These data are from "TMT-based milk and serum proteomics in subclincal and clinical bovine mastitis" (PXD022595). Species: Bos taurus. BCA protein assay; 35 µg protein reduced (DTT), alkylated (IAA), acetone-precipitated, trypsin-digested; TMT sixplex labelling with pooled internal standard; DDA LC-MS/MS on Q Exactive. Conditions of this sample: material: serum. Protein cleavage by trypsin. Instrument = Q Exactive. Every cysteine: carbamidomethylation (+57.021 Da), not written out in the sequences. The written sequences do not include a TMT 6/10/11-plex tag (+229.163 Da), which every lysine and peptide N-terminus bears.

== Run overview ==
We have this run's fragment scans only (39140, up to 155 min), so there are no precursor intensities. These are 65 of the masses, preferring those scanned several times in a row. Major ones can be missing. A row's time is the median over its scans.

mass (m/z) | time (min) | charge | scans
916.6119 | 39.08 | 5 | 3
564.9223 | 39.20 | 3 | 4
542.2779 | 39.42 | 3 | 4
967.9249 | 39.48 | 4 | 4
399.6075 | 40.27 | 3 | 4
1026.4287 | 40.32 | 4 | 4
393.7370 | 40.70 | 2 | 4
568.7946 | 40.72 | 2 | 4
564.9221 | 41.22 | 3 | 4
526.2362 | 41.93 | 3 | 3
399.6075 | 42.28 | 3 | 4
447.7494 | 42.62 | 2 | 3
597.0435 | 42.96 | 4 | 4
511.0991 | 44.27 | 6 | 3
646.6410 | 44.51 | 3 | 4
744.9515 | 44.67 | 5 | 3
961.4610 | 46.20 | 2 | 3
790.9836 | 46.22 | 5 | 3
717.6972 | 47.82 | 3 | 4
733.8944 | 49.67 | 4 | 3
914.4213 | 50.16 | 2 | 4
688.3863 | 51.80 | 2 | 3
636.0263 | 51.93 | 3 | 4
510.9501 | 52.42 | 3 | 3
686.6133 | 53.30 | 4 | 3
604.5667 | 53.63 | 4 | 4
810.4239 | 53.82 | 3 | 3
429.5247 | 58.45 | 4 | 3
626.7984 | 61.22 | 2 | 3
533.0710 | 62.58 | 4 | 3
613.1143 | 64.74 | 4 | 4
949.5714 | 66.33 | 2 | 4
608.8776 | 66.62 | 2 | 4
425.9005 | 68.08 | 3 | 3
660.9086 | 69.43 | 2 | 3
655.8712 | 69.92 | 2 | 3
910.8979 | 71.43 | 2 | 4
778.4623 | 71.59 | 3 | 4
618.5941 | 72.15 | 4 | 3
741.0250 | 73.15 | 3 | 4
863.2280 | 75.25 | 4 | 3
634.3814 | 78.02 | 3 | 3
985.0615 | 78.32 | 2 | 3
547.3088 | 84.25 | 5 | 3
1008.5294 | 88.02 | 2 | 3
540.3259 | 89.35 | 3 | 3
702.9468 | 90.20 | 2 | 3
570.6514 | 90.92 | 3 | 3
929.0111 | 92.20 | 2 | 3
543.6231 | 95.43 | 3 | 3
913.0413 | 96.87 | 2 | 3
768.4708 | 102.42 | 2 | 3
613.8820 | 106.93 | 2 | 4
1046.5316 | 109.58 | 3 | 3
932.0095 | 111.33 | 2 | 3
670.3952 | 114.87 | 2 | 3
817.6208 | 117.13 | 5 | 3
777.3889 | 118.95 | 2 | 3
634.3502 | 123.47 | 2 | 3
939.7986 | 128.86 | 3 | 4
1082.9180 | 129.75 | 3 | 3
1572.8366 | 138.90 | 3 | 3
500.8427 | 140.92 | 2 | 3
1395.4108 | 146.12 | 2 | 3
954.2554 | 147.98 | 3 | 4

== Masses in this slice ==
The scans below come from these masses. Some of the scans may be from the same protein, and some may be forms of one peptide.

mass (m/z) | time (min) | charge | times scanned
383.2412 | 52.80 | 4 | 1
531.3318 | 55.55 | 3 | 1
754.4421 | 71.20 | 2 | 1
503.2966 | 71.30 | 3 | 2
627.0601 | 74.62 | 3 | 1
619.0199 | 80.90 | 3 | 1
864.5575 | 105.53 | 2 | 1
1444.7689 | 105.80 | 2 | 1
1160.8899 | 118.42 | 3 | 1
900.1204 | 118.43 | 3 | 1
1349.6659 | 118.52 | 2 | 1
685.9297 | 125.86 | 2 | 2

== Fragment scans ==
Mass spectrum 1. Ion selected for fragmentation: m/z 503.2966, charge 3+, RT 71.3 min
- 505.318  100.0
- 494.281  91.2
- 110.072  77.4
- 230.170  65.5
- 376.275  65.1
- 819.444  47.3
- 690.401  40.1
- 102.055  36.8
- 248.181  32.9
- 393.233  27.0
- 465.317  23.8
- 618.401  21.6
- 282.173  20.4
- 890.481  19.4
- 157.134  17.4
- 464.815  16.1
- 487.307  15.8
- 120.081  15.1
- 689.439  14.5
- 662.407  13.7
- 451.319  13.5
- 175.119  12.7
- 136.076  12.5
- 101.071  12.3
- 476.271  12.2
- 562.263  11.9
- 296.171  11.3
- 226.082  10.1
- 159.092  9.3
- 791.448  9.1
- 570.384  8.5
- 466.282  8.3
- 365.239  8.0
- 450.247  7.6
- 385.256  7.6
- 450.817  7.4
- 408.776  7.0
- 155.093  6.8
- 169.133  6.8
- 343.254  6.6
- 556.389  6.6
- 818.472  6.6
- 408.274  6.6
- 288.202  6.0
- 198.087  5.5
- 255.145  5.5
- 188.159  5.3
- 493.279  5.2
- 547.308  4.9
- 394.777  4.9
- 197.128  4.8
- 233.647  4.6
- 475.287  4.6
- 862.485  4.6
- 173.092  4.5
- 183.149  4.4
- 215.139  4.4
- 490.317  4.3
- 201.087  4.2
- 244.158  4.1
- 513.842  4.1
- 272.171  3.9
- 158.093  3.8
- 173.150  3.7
Rank 1: YTPVEAIEK
Reliability: secure, 99%
Alternative assignments: none
Marked peaks: imm E at 102.06, imm Y at 136.08, int PV-CO at 169.13, int EA-CO at 173.09, int PV at 197.13, int EA at 201.09, cleaved tag at 230.17, y_2-H2O²⁺ at 244.16, a_1 at 365.24, y_1 at 376.28, b_1 at 393.23, a_2 at 466.28, b_2-H2O at 476.27, y_2-H2O at 487.31, b_2 at 494.28, y_2 at 505.32, y_3 at 618.40, a_4 at 662.41, y_4 at 689.44, b_4 at 690.40, a_5 at 791.45, b_5 at 819.44, a_6 at 862.49, b_6 at 890.48

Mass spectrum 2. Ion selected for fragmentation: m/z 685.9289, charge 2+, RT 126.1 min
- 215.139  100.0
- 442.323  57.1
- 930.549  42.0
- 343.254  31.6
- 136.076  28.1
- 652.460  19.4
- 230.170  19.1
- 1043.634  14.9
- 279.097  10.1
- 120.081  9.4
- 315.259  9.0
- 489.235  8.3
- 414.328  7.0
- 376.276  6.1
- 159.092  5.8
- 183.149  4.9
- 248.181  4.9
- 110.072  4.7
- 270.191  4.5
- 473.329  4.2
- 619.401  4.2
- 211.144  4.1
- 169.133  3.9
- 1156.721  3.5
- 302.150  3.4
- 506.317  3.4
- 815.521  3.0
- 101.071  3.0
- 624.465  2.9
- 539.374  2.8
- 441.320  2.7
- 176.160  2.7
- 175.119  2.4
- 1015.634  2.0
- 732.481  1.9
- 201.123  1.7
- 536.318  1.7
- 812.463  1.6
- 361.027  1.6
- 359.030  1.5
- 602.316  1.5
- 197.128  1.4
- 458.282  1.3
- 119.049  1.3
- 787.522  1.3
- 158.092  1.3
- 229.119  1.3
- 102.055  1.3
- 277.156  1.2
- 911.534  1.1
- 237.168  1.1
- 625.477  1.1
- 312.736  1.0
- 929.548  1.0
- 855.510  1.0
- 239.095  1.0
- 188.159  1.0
Rank 1: LVPIYDLIPV
Reliability: secure, 99%
Alternative assignments: none
Marked peaks: imm Y at 136.08, int PI-CO at 183.15, y_2-H2O at 197.13, int DL-CO at 201.12, int PI at 211.14, y_2 at 215.14, int DL at 229.12, cleaved tag at 230.17, int IY at 277.16, int YD at 279.10, a_1 at 315.26, b_1 at 343.25, a_2 at 414.33, b_2 at 442.32, int PIYD at 489.24, b_3 at 539.37, int PIYDL at 602.32, a_4 at 624.47, b_4 at 652.46, b_5 at 815.52, b_6 at 930.55, a_7 at 1015.63, b_7 at 1043.63, b_8 at 1156.72

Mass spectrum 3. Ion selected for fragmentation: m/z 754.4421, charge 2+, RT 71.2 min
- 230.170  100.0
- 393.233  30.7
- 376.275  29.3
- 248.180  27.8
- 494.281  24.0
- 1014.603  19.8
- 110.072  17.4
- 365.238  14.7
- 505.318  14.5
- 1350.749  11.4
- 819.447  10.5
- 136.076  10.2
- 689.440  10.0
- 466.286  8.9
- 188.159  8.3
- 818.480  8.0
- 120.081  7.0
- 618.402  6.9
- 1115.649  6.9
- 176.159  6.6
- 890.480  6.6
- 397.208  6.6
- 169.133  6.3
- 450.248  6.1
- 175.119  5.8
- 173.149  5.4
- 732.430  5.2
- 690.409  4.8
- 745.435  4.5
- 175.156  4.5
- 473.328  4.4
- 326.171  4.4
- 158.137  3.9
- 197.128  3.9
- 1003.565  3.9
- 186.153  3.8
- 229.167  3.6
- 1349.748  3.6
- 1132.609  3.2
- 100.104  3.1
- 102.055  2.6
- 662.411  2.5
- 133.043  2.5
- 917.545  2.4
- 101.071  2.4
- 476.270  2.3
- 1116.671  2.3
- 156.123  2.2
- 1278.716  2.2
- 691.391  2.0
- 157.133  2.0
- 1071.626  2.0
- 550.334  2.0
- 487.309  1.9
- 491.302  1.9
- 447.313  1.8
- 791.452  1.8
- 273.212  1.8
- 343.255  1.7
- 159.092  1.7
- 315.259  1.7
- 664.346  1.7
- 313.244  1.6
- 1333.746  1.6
Same neutral mass as scan 1, at another charge and at about the same time. Recurring here: scan 1's b_1, b_2, b_5, b_6, y_1, y_2, y_3 and y_4.
Rank 1: YTPVEAIEK
Reliability: secure, 99%
Alternative assignments: none
Marked peaks: imm E at 102.06, imm Y at 136.08, int PV-CO at 169.13, int PV at 197.13, cleaved tag at 230.17, int PVE at 326.17, a_1 at 365.24, y_1 at 376.28, b_1 at 393.23, int PVEA at 397.21, a_2 at 466.29, b_2-H2O at 476.27, y_2-H2O at 487.31, b_2 at 494.28, y_2 at 505.32, y_3 at 618.40, y_4 at 689.44, parent-H2O²⁺ at 745.44, a_5 at 791.45, y_5 at 818.48, b_5 at 819.45, b_6 at 890.48, y_6 at 917.55, b_7 at 1003.57, y_7 at 1014.60, y_8 at 1115.65, b_8 at 1132.61

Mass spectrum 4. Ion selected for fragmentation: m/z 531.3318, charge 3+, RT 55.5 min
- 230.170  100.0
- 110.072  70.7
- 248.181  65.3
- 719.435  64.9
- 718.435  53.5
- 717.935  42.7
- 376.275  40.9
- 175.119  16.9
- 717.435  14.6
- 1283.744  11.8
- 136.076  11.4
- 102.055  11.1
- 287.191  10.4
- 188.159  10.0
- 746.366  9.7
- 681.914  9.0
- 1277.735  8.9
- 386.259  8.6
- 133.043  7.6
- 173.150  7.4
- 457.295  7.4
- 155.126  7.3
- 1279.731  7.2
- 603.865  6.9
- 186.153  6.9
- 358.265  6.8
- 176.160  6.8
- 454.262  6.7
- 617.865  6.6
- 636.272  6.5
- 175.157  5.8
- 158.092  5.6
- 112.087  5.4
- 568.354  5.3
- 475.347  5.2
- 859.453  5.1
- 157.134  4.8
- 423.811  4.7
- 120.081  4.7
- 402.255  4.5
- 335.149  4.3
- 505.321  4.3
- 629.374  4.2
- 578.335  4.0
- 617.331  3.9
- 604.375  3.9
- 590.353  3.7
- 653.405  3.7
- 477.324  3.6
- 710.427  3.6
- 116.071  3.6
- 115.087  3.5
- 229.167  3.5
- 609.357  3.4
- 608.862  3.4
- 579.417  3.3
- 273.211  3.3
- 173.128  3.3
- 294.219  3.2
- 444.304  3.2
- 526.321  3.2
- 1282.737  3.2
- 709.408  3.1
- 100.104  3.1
Rank 1: GVACEIKK
Reliability: probable, 90%
Alternative assignments: none
Marked peaks: imm E at 102.06, imm C(cam) at 133.04, cleaved tag at 230.17, b_1 at 287.19, a_2 at 358.27, y_1 at 376.28, b_2 at 386.26, y_3²⁺ at 423.81, b_3 at 457.30, y_5²⁺ at 568.35, y_6²⁺ at 603.87, b_7²⁺ at 608.86, b_4 at 617.33, y_7²⁺ at 653.41, b_5 at 746.37, b_6 at 859.45

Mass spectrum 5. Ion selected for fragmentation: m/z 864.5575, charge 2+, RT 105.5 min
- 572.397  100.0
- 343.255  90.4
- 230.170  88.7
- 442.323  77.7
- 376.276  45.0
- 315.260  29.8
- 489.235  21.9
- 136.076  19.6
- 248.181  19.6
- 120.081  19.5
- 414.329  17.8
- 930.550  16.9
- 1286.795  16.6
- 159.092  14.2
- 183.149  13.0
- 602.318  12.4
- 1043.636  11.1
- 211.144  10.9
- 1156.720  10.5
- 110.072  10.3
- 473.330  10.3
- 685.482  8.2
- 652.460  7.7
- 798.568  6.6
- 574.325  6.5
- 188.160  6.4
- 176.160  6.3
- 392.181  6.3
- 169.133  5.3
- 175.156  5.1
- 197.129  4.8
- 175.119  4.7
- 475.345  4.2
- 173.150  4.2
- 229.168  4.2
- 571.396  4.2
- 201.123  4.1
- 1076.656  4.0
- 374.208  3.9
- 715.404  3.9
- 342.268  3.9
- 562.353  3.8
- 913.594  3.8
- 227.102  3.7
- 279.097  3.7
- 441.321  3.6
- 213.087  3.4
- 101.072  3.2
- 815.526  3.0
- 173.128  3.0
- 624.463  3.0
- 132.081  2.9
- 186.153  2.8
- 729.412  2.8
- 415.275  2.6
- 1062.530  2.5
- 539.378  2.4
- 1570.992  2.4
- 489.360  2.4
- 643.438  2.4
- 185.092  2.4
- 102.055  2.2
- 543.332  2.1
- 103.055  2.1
Relative to scan 2, the neutral mass is about 357.26 Da heavier. Shared peaks include scan 2's b_1, b_2, b_3, b_4, b_5, b_6, b_7 and b_8. Moved by the same mass: scan 2's y_2 to 572.40 (y_3 here).
Rank 1: LVPIYDLIPVK
Reliability: secure, 99%
Alternative assignments: none
Marked peaks: imm Y at 136.08, int VP-CO at 169.13, int PI-CO at 183.15, int VP at 197.13, int PI at 211.14, cleaved tag at 230.17, int YD at 279.10, a_1 at 315.26, b_1 at 343.26, int PIY at 374.21, y_1 at 376.28, int IYD at 392.18, a_2 at 414.33, b_2 at 442.32, y_2 at 475.35, int PIYD at 489.24, b_3 at 539.38, y_3 at 572.40, int PIYDL at 602.32, a_4 at 624.46, b_4 at 652.46, y_4 at 685.48, int PIYDLI at 715.40, y_5 at 798.57, b_5 at 815.53, y_6 at 913.59, b_6 at 930.55, b_7 at 1043.64, y_7 at 1076.66, b_8 at 1156.72, y_9 at 1286.80

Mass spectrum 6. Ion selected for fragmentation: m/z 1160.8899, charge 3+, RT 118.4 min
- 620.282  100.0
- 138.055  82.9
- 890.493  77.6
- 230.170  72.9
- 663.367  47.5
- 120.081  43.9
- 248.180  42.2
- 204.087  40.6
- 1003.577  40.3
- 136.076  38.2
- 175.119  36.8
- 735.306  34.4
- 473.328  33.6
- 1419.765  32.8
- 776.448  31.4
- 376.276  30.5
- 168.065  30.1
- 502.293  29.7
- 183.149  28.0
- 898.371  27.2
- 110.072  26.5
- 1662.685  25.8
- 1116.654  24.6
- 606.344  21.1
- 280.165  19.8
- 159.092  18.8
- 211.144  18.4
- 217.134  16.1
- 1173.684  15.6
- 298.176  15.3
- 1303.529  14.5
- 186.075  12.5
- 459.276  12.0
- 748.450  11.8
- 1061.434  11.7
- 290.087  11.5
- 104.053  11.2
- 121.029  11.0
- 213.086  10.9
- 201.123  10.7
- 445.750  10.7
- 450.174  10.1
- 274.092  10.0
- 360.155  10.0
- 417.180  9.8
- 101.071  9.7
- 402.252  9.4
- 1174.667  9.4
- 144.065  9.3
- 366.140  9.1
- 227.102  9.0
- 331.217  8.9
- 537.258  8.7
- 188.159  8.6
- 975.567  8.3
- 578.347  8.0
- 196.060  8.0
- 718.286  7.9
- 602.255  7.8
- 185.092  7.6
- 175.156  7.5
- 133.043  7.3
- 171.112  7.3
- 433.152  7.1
Rank 1: TAGFGINILGMDPLSTPFDNQYYN(+0.98)GLCDR with an M+1 precursor
Reliability: probable, 90%
Alternative assignments: none
Marked peaks: imm Q at 101.07, imm M at 104.05, imm F at 120.08, imm C(cam) at 133.04, imm Y at 136.08, int GI at 171.11, y_1 at 175.12, int PL-CO at 183.15, int DP-CO at 185.09, int LS at 201.12, int PL at 211.14, int DP at 213.09, cleaved tag at 230.17, int PLS-H2O at 280.17, int PLS at 298.18, b_1 at 331.22, int PFD at 360.16, b_2 at 402.25, int LGMD at 417.18, y_3-NH3 at 433.15, y_3 at 450.17, b_3 at 459.28, a_4 at 578.35, int PFDNQ at 602.26, b_4 at 606.34, y_5 at 620.28, b_5 at 663.37, y_6-NH3 at 718.29, y_6 at 735.31, a_6 at 748.45, b_6 at 776.45, b_7 at 890.49, y_7 at 898.37, b_8 at 1003.58, y_8 at 1061.43, b_9 at 1116.65, b_10 at 1173.68, y_10 at 1303.53, y_13 at 1662.69

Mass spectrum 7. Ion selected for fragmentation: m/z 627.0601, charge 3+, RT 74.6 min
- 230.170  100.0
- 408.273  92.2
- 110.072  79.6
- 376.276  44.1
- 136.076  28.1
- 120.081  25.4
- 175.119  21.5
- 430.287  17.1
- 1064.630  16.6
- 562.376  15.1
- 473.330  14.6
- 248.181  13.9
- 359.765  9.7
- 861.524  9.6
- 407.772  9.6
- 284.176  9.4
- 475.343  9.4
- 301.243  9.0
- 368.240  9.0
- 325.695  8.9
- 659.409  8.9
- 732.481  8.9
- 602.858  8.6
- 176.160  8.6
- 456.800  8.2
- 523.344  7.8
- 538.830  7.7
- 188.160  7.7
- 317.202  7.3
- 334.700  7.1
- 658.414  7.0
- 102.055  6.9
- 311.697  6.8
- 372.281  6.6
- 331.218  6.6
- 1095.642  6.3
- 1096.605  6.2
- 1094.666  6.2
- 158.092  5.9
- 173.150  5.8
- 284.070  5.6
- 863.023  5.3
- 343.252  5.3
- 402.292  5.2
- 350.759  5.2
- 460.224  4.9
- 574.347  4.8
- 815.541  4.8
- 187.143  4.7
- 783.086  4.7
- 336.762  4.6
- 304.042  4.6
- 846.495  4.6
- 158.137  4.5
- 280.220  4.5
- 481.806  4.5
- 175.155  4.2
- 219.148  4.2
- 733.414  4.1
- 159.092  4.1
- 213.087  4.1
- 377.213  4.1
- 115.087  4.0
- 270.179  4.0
Rank 1: KLN(+0.98)FNAGLSVK
Reliability: secure, 98%
Alternative assignments: none
Marked peaks: imm F at 120.08, cleaved tag at 230.17, b_2²⁺ at 350.76, y_1 at 376.28, b_3²⁺ at 408.27, y_2 at 475.34, b_4²⁺ at 481.81, b_5²⁺ at 538.83, y_3 at 562.38, b_6²⁺ at 574.35, b_7²⁺ at 602.86, y_5 at 732.48, b_3 at 815.54, y_8 at 1064.63

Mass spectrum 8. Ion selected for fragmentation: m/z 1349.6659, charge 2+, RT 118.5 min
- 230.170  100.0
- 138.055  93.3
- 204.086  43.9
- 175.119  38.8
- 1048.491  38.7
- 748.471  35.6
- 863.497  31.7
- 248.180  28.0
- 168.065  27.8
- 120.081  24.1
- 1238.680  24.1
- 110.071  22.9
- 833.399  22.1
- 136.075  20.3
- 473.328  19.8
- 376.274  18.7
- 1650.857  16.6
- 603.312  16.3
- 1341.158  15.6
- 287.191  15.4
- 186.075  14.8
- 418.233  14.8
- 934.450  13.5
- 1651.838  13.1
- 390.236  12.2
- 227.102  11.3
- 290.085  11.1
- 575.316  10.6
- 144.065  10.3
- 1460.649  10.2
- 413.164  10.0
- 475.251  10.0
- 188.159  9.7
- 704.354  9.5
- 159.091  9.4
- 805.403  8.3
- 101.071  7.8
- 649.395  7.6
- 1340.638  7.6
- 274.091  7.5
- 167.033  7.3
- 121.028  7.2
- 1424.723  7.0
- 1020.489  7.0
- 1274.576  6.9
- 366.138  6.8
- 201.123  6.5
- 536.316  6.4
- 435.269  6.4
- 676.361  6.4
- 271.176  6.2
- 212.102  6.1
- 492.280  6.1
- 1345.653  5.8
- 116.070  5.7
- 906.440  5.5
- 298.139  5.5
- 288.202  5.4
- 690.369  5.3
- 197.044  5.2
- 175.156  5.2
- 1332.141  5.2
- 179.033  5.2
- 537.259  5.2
Rank 1: GMGQTETNPEADLFDDVITFIR
Reliability: secure, 99%
Alternative assignments: none
Marked peaks: imm Q at 101.07, imm F at 120.08, y_1 at 175.12, cleaved tag at 230.17, y_2-NH3 at 271.18, b_1 at 287.19, y_2 at 288.20, int PEA at 298.14, a_2 at 390.24, int PEAD at 413.16, b_2 at 418.23, y_3 at 435.27, b_3 at 475.25, y_4 at 536.32, a_4 at 575.32, b_4 at 603.31, y_5 at 649.40, a_5 at 676.36, b_5 at 704.35, y_6 at 748.47, a_6 at 805.40, b_6 at 833.40, y_7 at 863.50, b_7 at 934.45, a_8 at 1020.49, b_8 at 1048.49, y_10 at 1238.68, b_10 at 1274.58, parent-H2O²⁺ at 1340.64, parent-NH3²⁺ at 1341.16, y_12 at 1424.72, b_12 at 1460.65

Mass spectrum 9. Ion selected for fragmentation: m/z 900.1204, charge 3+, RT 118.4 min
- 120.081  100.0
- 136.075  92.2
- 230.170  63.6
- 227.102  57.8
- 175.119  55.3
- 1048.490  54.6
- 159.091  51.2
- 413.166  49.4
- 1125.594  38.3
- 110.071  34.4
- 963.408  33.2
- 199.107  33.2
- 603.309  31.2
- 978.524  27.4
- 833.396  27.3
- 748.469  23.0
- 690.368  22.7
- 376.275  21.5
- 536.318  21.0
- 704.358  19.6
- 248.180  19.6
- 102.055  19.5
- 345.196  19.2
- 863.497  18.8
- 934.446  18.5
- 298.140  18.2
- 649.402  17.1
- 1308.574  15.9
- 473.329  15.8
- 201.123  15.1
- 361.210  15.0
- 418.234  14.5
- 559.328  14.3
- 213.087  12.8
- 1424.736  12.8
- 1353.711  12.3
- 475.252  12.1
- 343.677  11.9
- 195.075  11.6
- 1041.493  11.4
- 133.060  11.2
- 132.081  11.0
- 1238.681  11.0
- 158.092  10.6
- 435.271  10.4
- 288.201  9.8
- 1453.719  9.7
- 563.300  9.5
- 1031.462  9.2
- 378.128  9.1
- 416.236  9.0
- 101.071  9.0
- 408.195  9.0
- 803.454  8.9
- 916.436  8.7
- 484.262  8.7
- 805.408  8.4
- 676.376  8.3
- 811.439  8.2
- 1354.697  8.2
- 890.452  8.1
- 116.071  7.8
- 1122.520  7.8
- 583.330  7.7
The same neutral mass as scan 8, in a different charge state and at about the same time. Shared peaks include scan 8's y_2, y_3, y_4, y_5, y_6, y_7, y_10 and y_12.
Rank 1: GMGQTETNPEADLFDDVITFIR
Reliability: probable, 90%
Alternative assignments: none
Marked peaks: imm Q at 101.07, imm E at 102.06, imm F at 120.08, y_1-NH3 at 158.09, y_1 at 175.12, int PE-CO at 199.11, int PE at 227.10, cleaved tag at 230.17, y_2 at 288.20, int PEA at 298.14, int FDD at 378.13, int PEAD at 413.17, b_2 at 418.23, y_3 at 435.27, b_3 at 475.25, y_4 at 536.32, y_9²⁺ at 563.30, b_4 at 603.31, y_5 at 649.40, b_5 at 704.36, y_6 at 748.47, a_6 at 805.41, b_6 at 833.40, y_7 at 863.50, b_7-H2O at 916.44, b_7 at 934.45, y_8 at 978.52, b_8-NH3 at 1031.46, b_8 at 1048.49, y_9 at 1125.59, y_10 at 1238.68, y_11 at 1353.71, y_12 at 1424.74

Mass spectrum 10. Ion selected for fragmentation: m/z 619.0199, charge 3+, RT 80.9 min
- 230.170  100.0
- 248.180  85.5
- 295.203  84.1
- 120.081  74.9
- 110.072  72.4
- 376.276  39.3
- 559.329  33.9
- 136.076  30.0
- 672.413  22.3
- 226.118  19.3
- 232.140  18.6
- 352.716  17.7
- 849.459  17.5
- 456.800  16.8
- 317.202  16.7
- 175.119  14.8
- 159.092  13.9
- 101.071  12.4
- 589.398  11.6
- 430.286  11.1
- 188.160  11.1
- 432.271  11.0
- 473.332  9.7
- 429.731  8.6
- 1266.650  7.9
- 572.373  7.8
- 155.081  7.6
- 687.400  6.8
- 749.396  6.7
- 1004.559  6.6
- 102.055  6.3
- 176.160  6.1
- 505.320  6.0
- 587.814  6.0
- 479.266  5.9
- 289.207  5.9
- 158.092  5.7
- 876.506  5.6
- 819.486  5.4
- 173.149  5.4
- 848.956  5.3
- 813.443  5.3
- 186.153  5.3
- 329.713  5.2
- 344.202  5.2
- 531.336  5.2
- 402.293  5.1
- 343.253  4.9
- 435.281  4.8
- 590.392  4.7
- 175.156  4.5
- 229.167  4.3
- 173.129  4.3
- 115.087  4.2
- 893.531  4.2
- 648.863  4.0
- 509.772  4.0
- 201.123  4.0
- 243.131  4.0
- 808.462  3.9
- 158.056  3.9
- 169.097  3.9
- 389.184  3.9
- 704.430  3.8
Rank 1: SIEIFGQFN(+0.98)GRK
Reliability: secure, 99%
Alternative assignments: none
Marked peaks: imm Q at 101.07, imm E at 102.06, imm F at 120.08, cleaved tag at 230.17, a_1 at 289.21, y_3²⁺ at 295.20, b_1 at 317.20, y_4-NH3²⁺ at 344.20, y_4²⁺ at 352.72, y_1 at 376.28, a_2 at 402.29, b_2 at 430.29, a_3 at 531.34, b_3 at 559.33, y_3-NH3 at 572.37, y_3 at 589.40, y_9²⁺ at 648.86, b_4 at 672.41, y_4-NH3 at 687.40, y_4 at 704.43, b_5 at 819.49, b_6 at 876.51, b_7 at 1004.56, b_9 at 1266.65

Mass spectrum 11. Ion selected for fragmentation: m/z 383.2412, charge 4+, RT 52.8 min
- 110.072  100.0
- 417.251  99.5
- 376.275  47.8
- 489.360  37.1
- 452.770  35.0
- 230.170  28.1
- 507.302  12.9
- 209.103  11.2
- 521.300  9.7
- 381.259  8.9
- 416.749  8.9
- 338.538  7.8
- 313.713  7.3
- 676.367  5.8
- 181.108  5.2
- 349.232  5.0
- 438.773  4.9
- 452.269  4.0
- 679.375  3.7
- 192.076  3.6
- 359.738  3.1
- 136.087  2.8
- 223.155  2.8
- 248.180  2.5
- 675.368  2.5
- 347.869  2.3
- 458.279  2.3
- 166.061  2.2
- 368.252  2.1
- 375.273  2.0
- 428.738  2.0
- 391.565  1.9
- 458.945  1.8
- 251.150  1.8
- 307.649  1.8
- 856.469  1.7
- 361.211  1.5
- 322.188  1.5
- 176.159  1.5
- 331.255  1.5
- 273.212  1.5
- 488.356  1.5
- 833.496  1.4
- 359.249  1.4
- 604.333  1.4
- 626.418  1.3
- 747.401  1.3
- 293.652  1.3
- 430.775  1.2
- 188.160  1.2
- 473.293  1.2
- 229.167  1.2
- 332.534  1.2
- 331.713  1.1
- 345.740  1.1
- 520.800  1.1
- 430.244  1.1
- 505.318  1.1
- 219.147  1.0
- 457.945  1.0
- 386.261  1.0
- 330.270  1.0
Rank 1: MKDAHLK
Reliability: secure, 99%
Alternative assignments: none
Marked peaks: imm H at 110.07, int AH-CO at 181.11, int AH at 209.10, int HL-CO at 223.16, cleaved tag at 230.17, int HL at 251.15, y_3²⁺ at 313.71, int AHL at 322.19, b_5³⁺ at 347.87, y_4²⁺ at 349.23, y_1-NH3 at 359.25, b_2²⁺ at 359.74, b_1 at 361.21, y_1 at 376.28, b_3²⁺ at 417.25, b_4²⁺ at 452.77, int KD at 473.29, y_2 at 489.36, b_5²⁺ at 521.30, y_3 at 626.42, b_3 at 833.50

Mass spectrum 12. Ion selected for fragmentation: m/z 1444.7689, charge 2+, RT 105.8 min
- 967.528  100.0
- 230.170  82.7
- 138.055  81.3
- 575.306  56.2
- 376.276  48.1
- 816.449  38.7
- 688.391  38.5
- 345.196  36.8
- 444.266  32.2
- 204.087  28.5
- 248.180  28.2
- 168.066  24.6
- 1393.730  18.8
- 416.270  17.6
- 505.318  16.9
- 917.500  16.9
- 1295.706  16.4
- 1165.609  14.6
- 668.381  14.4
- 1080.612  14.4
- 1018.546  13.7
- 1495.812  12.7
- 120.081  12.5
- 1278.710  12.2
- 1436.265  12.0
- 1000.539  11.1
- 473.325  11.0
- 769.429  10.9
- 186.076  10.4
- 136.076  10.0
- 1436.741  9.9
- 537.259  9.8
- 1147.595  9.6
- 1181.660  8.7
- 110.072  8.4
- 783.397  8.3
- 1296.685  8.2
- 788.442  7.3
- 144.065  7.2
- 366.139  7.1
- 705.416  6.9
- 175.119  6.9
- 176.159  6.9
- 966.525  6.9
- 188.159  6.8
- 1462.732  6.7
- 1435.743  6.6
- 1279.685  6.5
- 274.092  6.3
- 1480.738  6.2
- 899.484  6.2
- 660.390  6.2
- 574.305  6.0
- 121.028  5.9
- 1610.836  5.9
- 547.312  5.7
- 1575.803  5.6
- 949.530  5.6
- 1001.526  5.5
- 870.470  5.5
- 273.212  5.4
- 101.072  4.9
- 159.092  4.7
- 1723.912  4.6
Rank 1: DVMLQTTFLDSINTLPTTYEK
Reliability: secure, 99%
Alternative assignments: none
Marked peaks: imm Q at 101.07, imm F at 120.08, imm Y at 136.08, cleaved tag at 230.17, b_1 at 345.20, y_1 at 376.28, a_2 at 416.27, b_2 at 444.27, y_2 at 505.32, a_3 at 547.31, b_3 at 575.31, y_3 at 668.38, b_4 at 688.39, y_4 at 769.43, b_5 at 816.45, y_5 at 870.47, b_6-H2O at 899.48, b_6 at 917.50, y_6 at 967.53, b_7-H2O at 1000.54, b_7-NH3 at 1001.53, b_7 at 1018.55, y_7 at 1080.61, b_8-H2O at 1147.60, b_8 at 1165.61, y_8 at 1181.66, y_9 at 1295.71, b_10 at 1393.73, parent-NH3²⁺ at 1436.27, b_11-H2O at 1462.73, y_11 at 1495.81, y_12 at 1610.84

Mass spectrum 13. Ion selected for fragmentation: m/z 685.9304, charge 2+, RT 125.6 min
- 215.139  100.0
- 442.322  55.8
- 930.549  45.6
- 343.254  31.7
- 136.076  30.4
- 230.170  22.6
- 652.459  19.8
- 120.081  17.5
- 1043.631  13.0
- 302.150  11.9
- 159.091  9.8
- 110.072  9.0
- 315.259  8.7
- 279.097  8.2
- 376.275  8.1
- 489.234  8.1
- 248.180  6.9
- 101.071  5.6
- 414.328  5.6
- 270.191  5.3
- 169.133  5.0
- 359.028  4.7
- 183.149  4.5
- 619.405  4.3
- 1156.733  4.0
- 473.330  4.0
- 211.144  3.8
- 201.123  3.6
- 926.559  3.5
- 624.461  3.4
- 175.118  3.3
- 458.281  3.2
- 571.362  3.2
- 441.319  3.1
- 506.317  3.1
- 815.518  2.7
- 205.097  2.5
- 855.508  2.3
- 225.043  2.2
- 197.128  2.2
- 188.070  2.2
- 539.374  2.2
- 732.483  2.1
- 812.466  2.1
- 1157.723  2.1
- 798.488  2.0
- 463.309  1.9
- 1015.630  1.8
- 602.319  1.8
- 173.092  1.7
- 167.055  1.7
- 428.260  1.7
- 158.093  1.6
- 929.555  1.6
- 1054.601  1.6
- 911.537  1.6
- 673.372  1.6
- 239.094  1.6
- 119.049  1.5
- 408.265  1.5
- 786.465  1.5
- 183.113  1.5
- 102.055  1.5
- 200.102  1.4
Same precursor as scan 2. Recurring here: that scan's b_1, b_2, b_3, b_4, b_5, b_6, b_7 and y_2.
Rank 1: LVPIYDLIPV
Reliability: secure, 99%
Alternative assignments: none
Marked peaks: imm Y at 136.08, int PI-CO at 183.15, y_2-H2O at 197.13, int PI at 211.14, y_2 at 215.14, cleaved tag at 230.17, int YD at 279.10, a_1 at 315.26, b_1 at 343.25, a_2 at 414.33, b_2 at 442.32, int PIYD at 489.23, b_3 at 539.37, int PIYDL at 602.32, a_4 at 624.46, b_4 at 652.46, b_5 at 815.52, b_6 at 930.55, b_7 at 1043.63

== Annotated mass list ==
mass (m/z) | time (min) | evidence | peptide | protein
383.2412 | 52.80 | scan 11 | MKDAHLK | C9
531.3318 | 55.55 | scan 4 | GVACEIKK | C9
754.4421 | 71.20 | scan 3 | YTPVEAIEK | C9
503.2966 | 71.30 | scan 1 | YTPVEAIEK | C9
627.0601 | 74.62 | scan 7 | KLN(+0.98)FNAGLSVK | C9
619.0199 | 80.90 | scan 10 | SIEIFGQFN(+0.98)GRK | C9
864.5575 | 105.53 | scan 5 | LVPIYDLIPVK | C9
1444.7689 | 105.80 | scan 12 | DVMLQTTFLDSINTLPTTYEK | C9
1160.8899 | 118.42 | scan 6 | TAGFGINILGMDPLSTPFDNQYYN(+0.98)GLCDR with an M+1 precursor | C9
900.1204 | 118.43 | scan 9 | GMGQTETNPEADLFDDVITFIR | C9
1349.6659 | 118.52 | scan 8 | GMGQTETNPEADLFDDVITFIR | C9
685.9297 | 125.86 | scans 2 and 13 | LVPIYDLIPV | C9

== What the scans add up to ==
- Scans 1, 2, 3, 4, 5, 6, 7, 8, 9, 10, 11, 12 and 13: 10 peptides of Complement component C9 (C9, Q3MHN2). These scans cover residues 64-75, 153-181, 230-249, 317-337, 413-434, 478-495 and 541-548 of its 548 residues.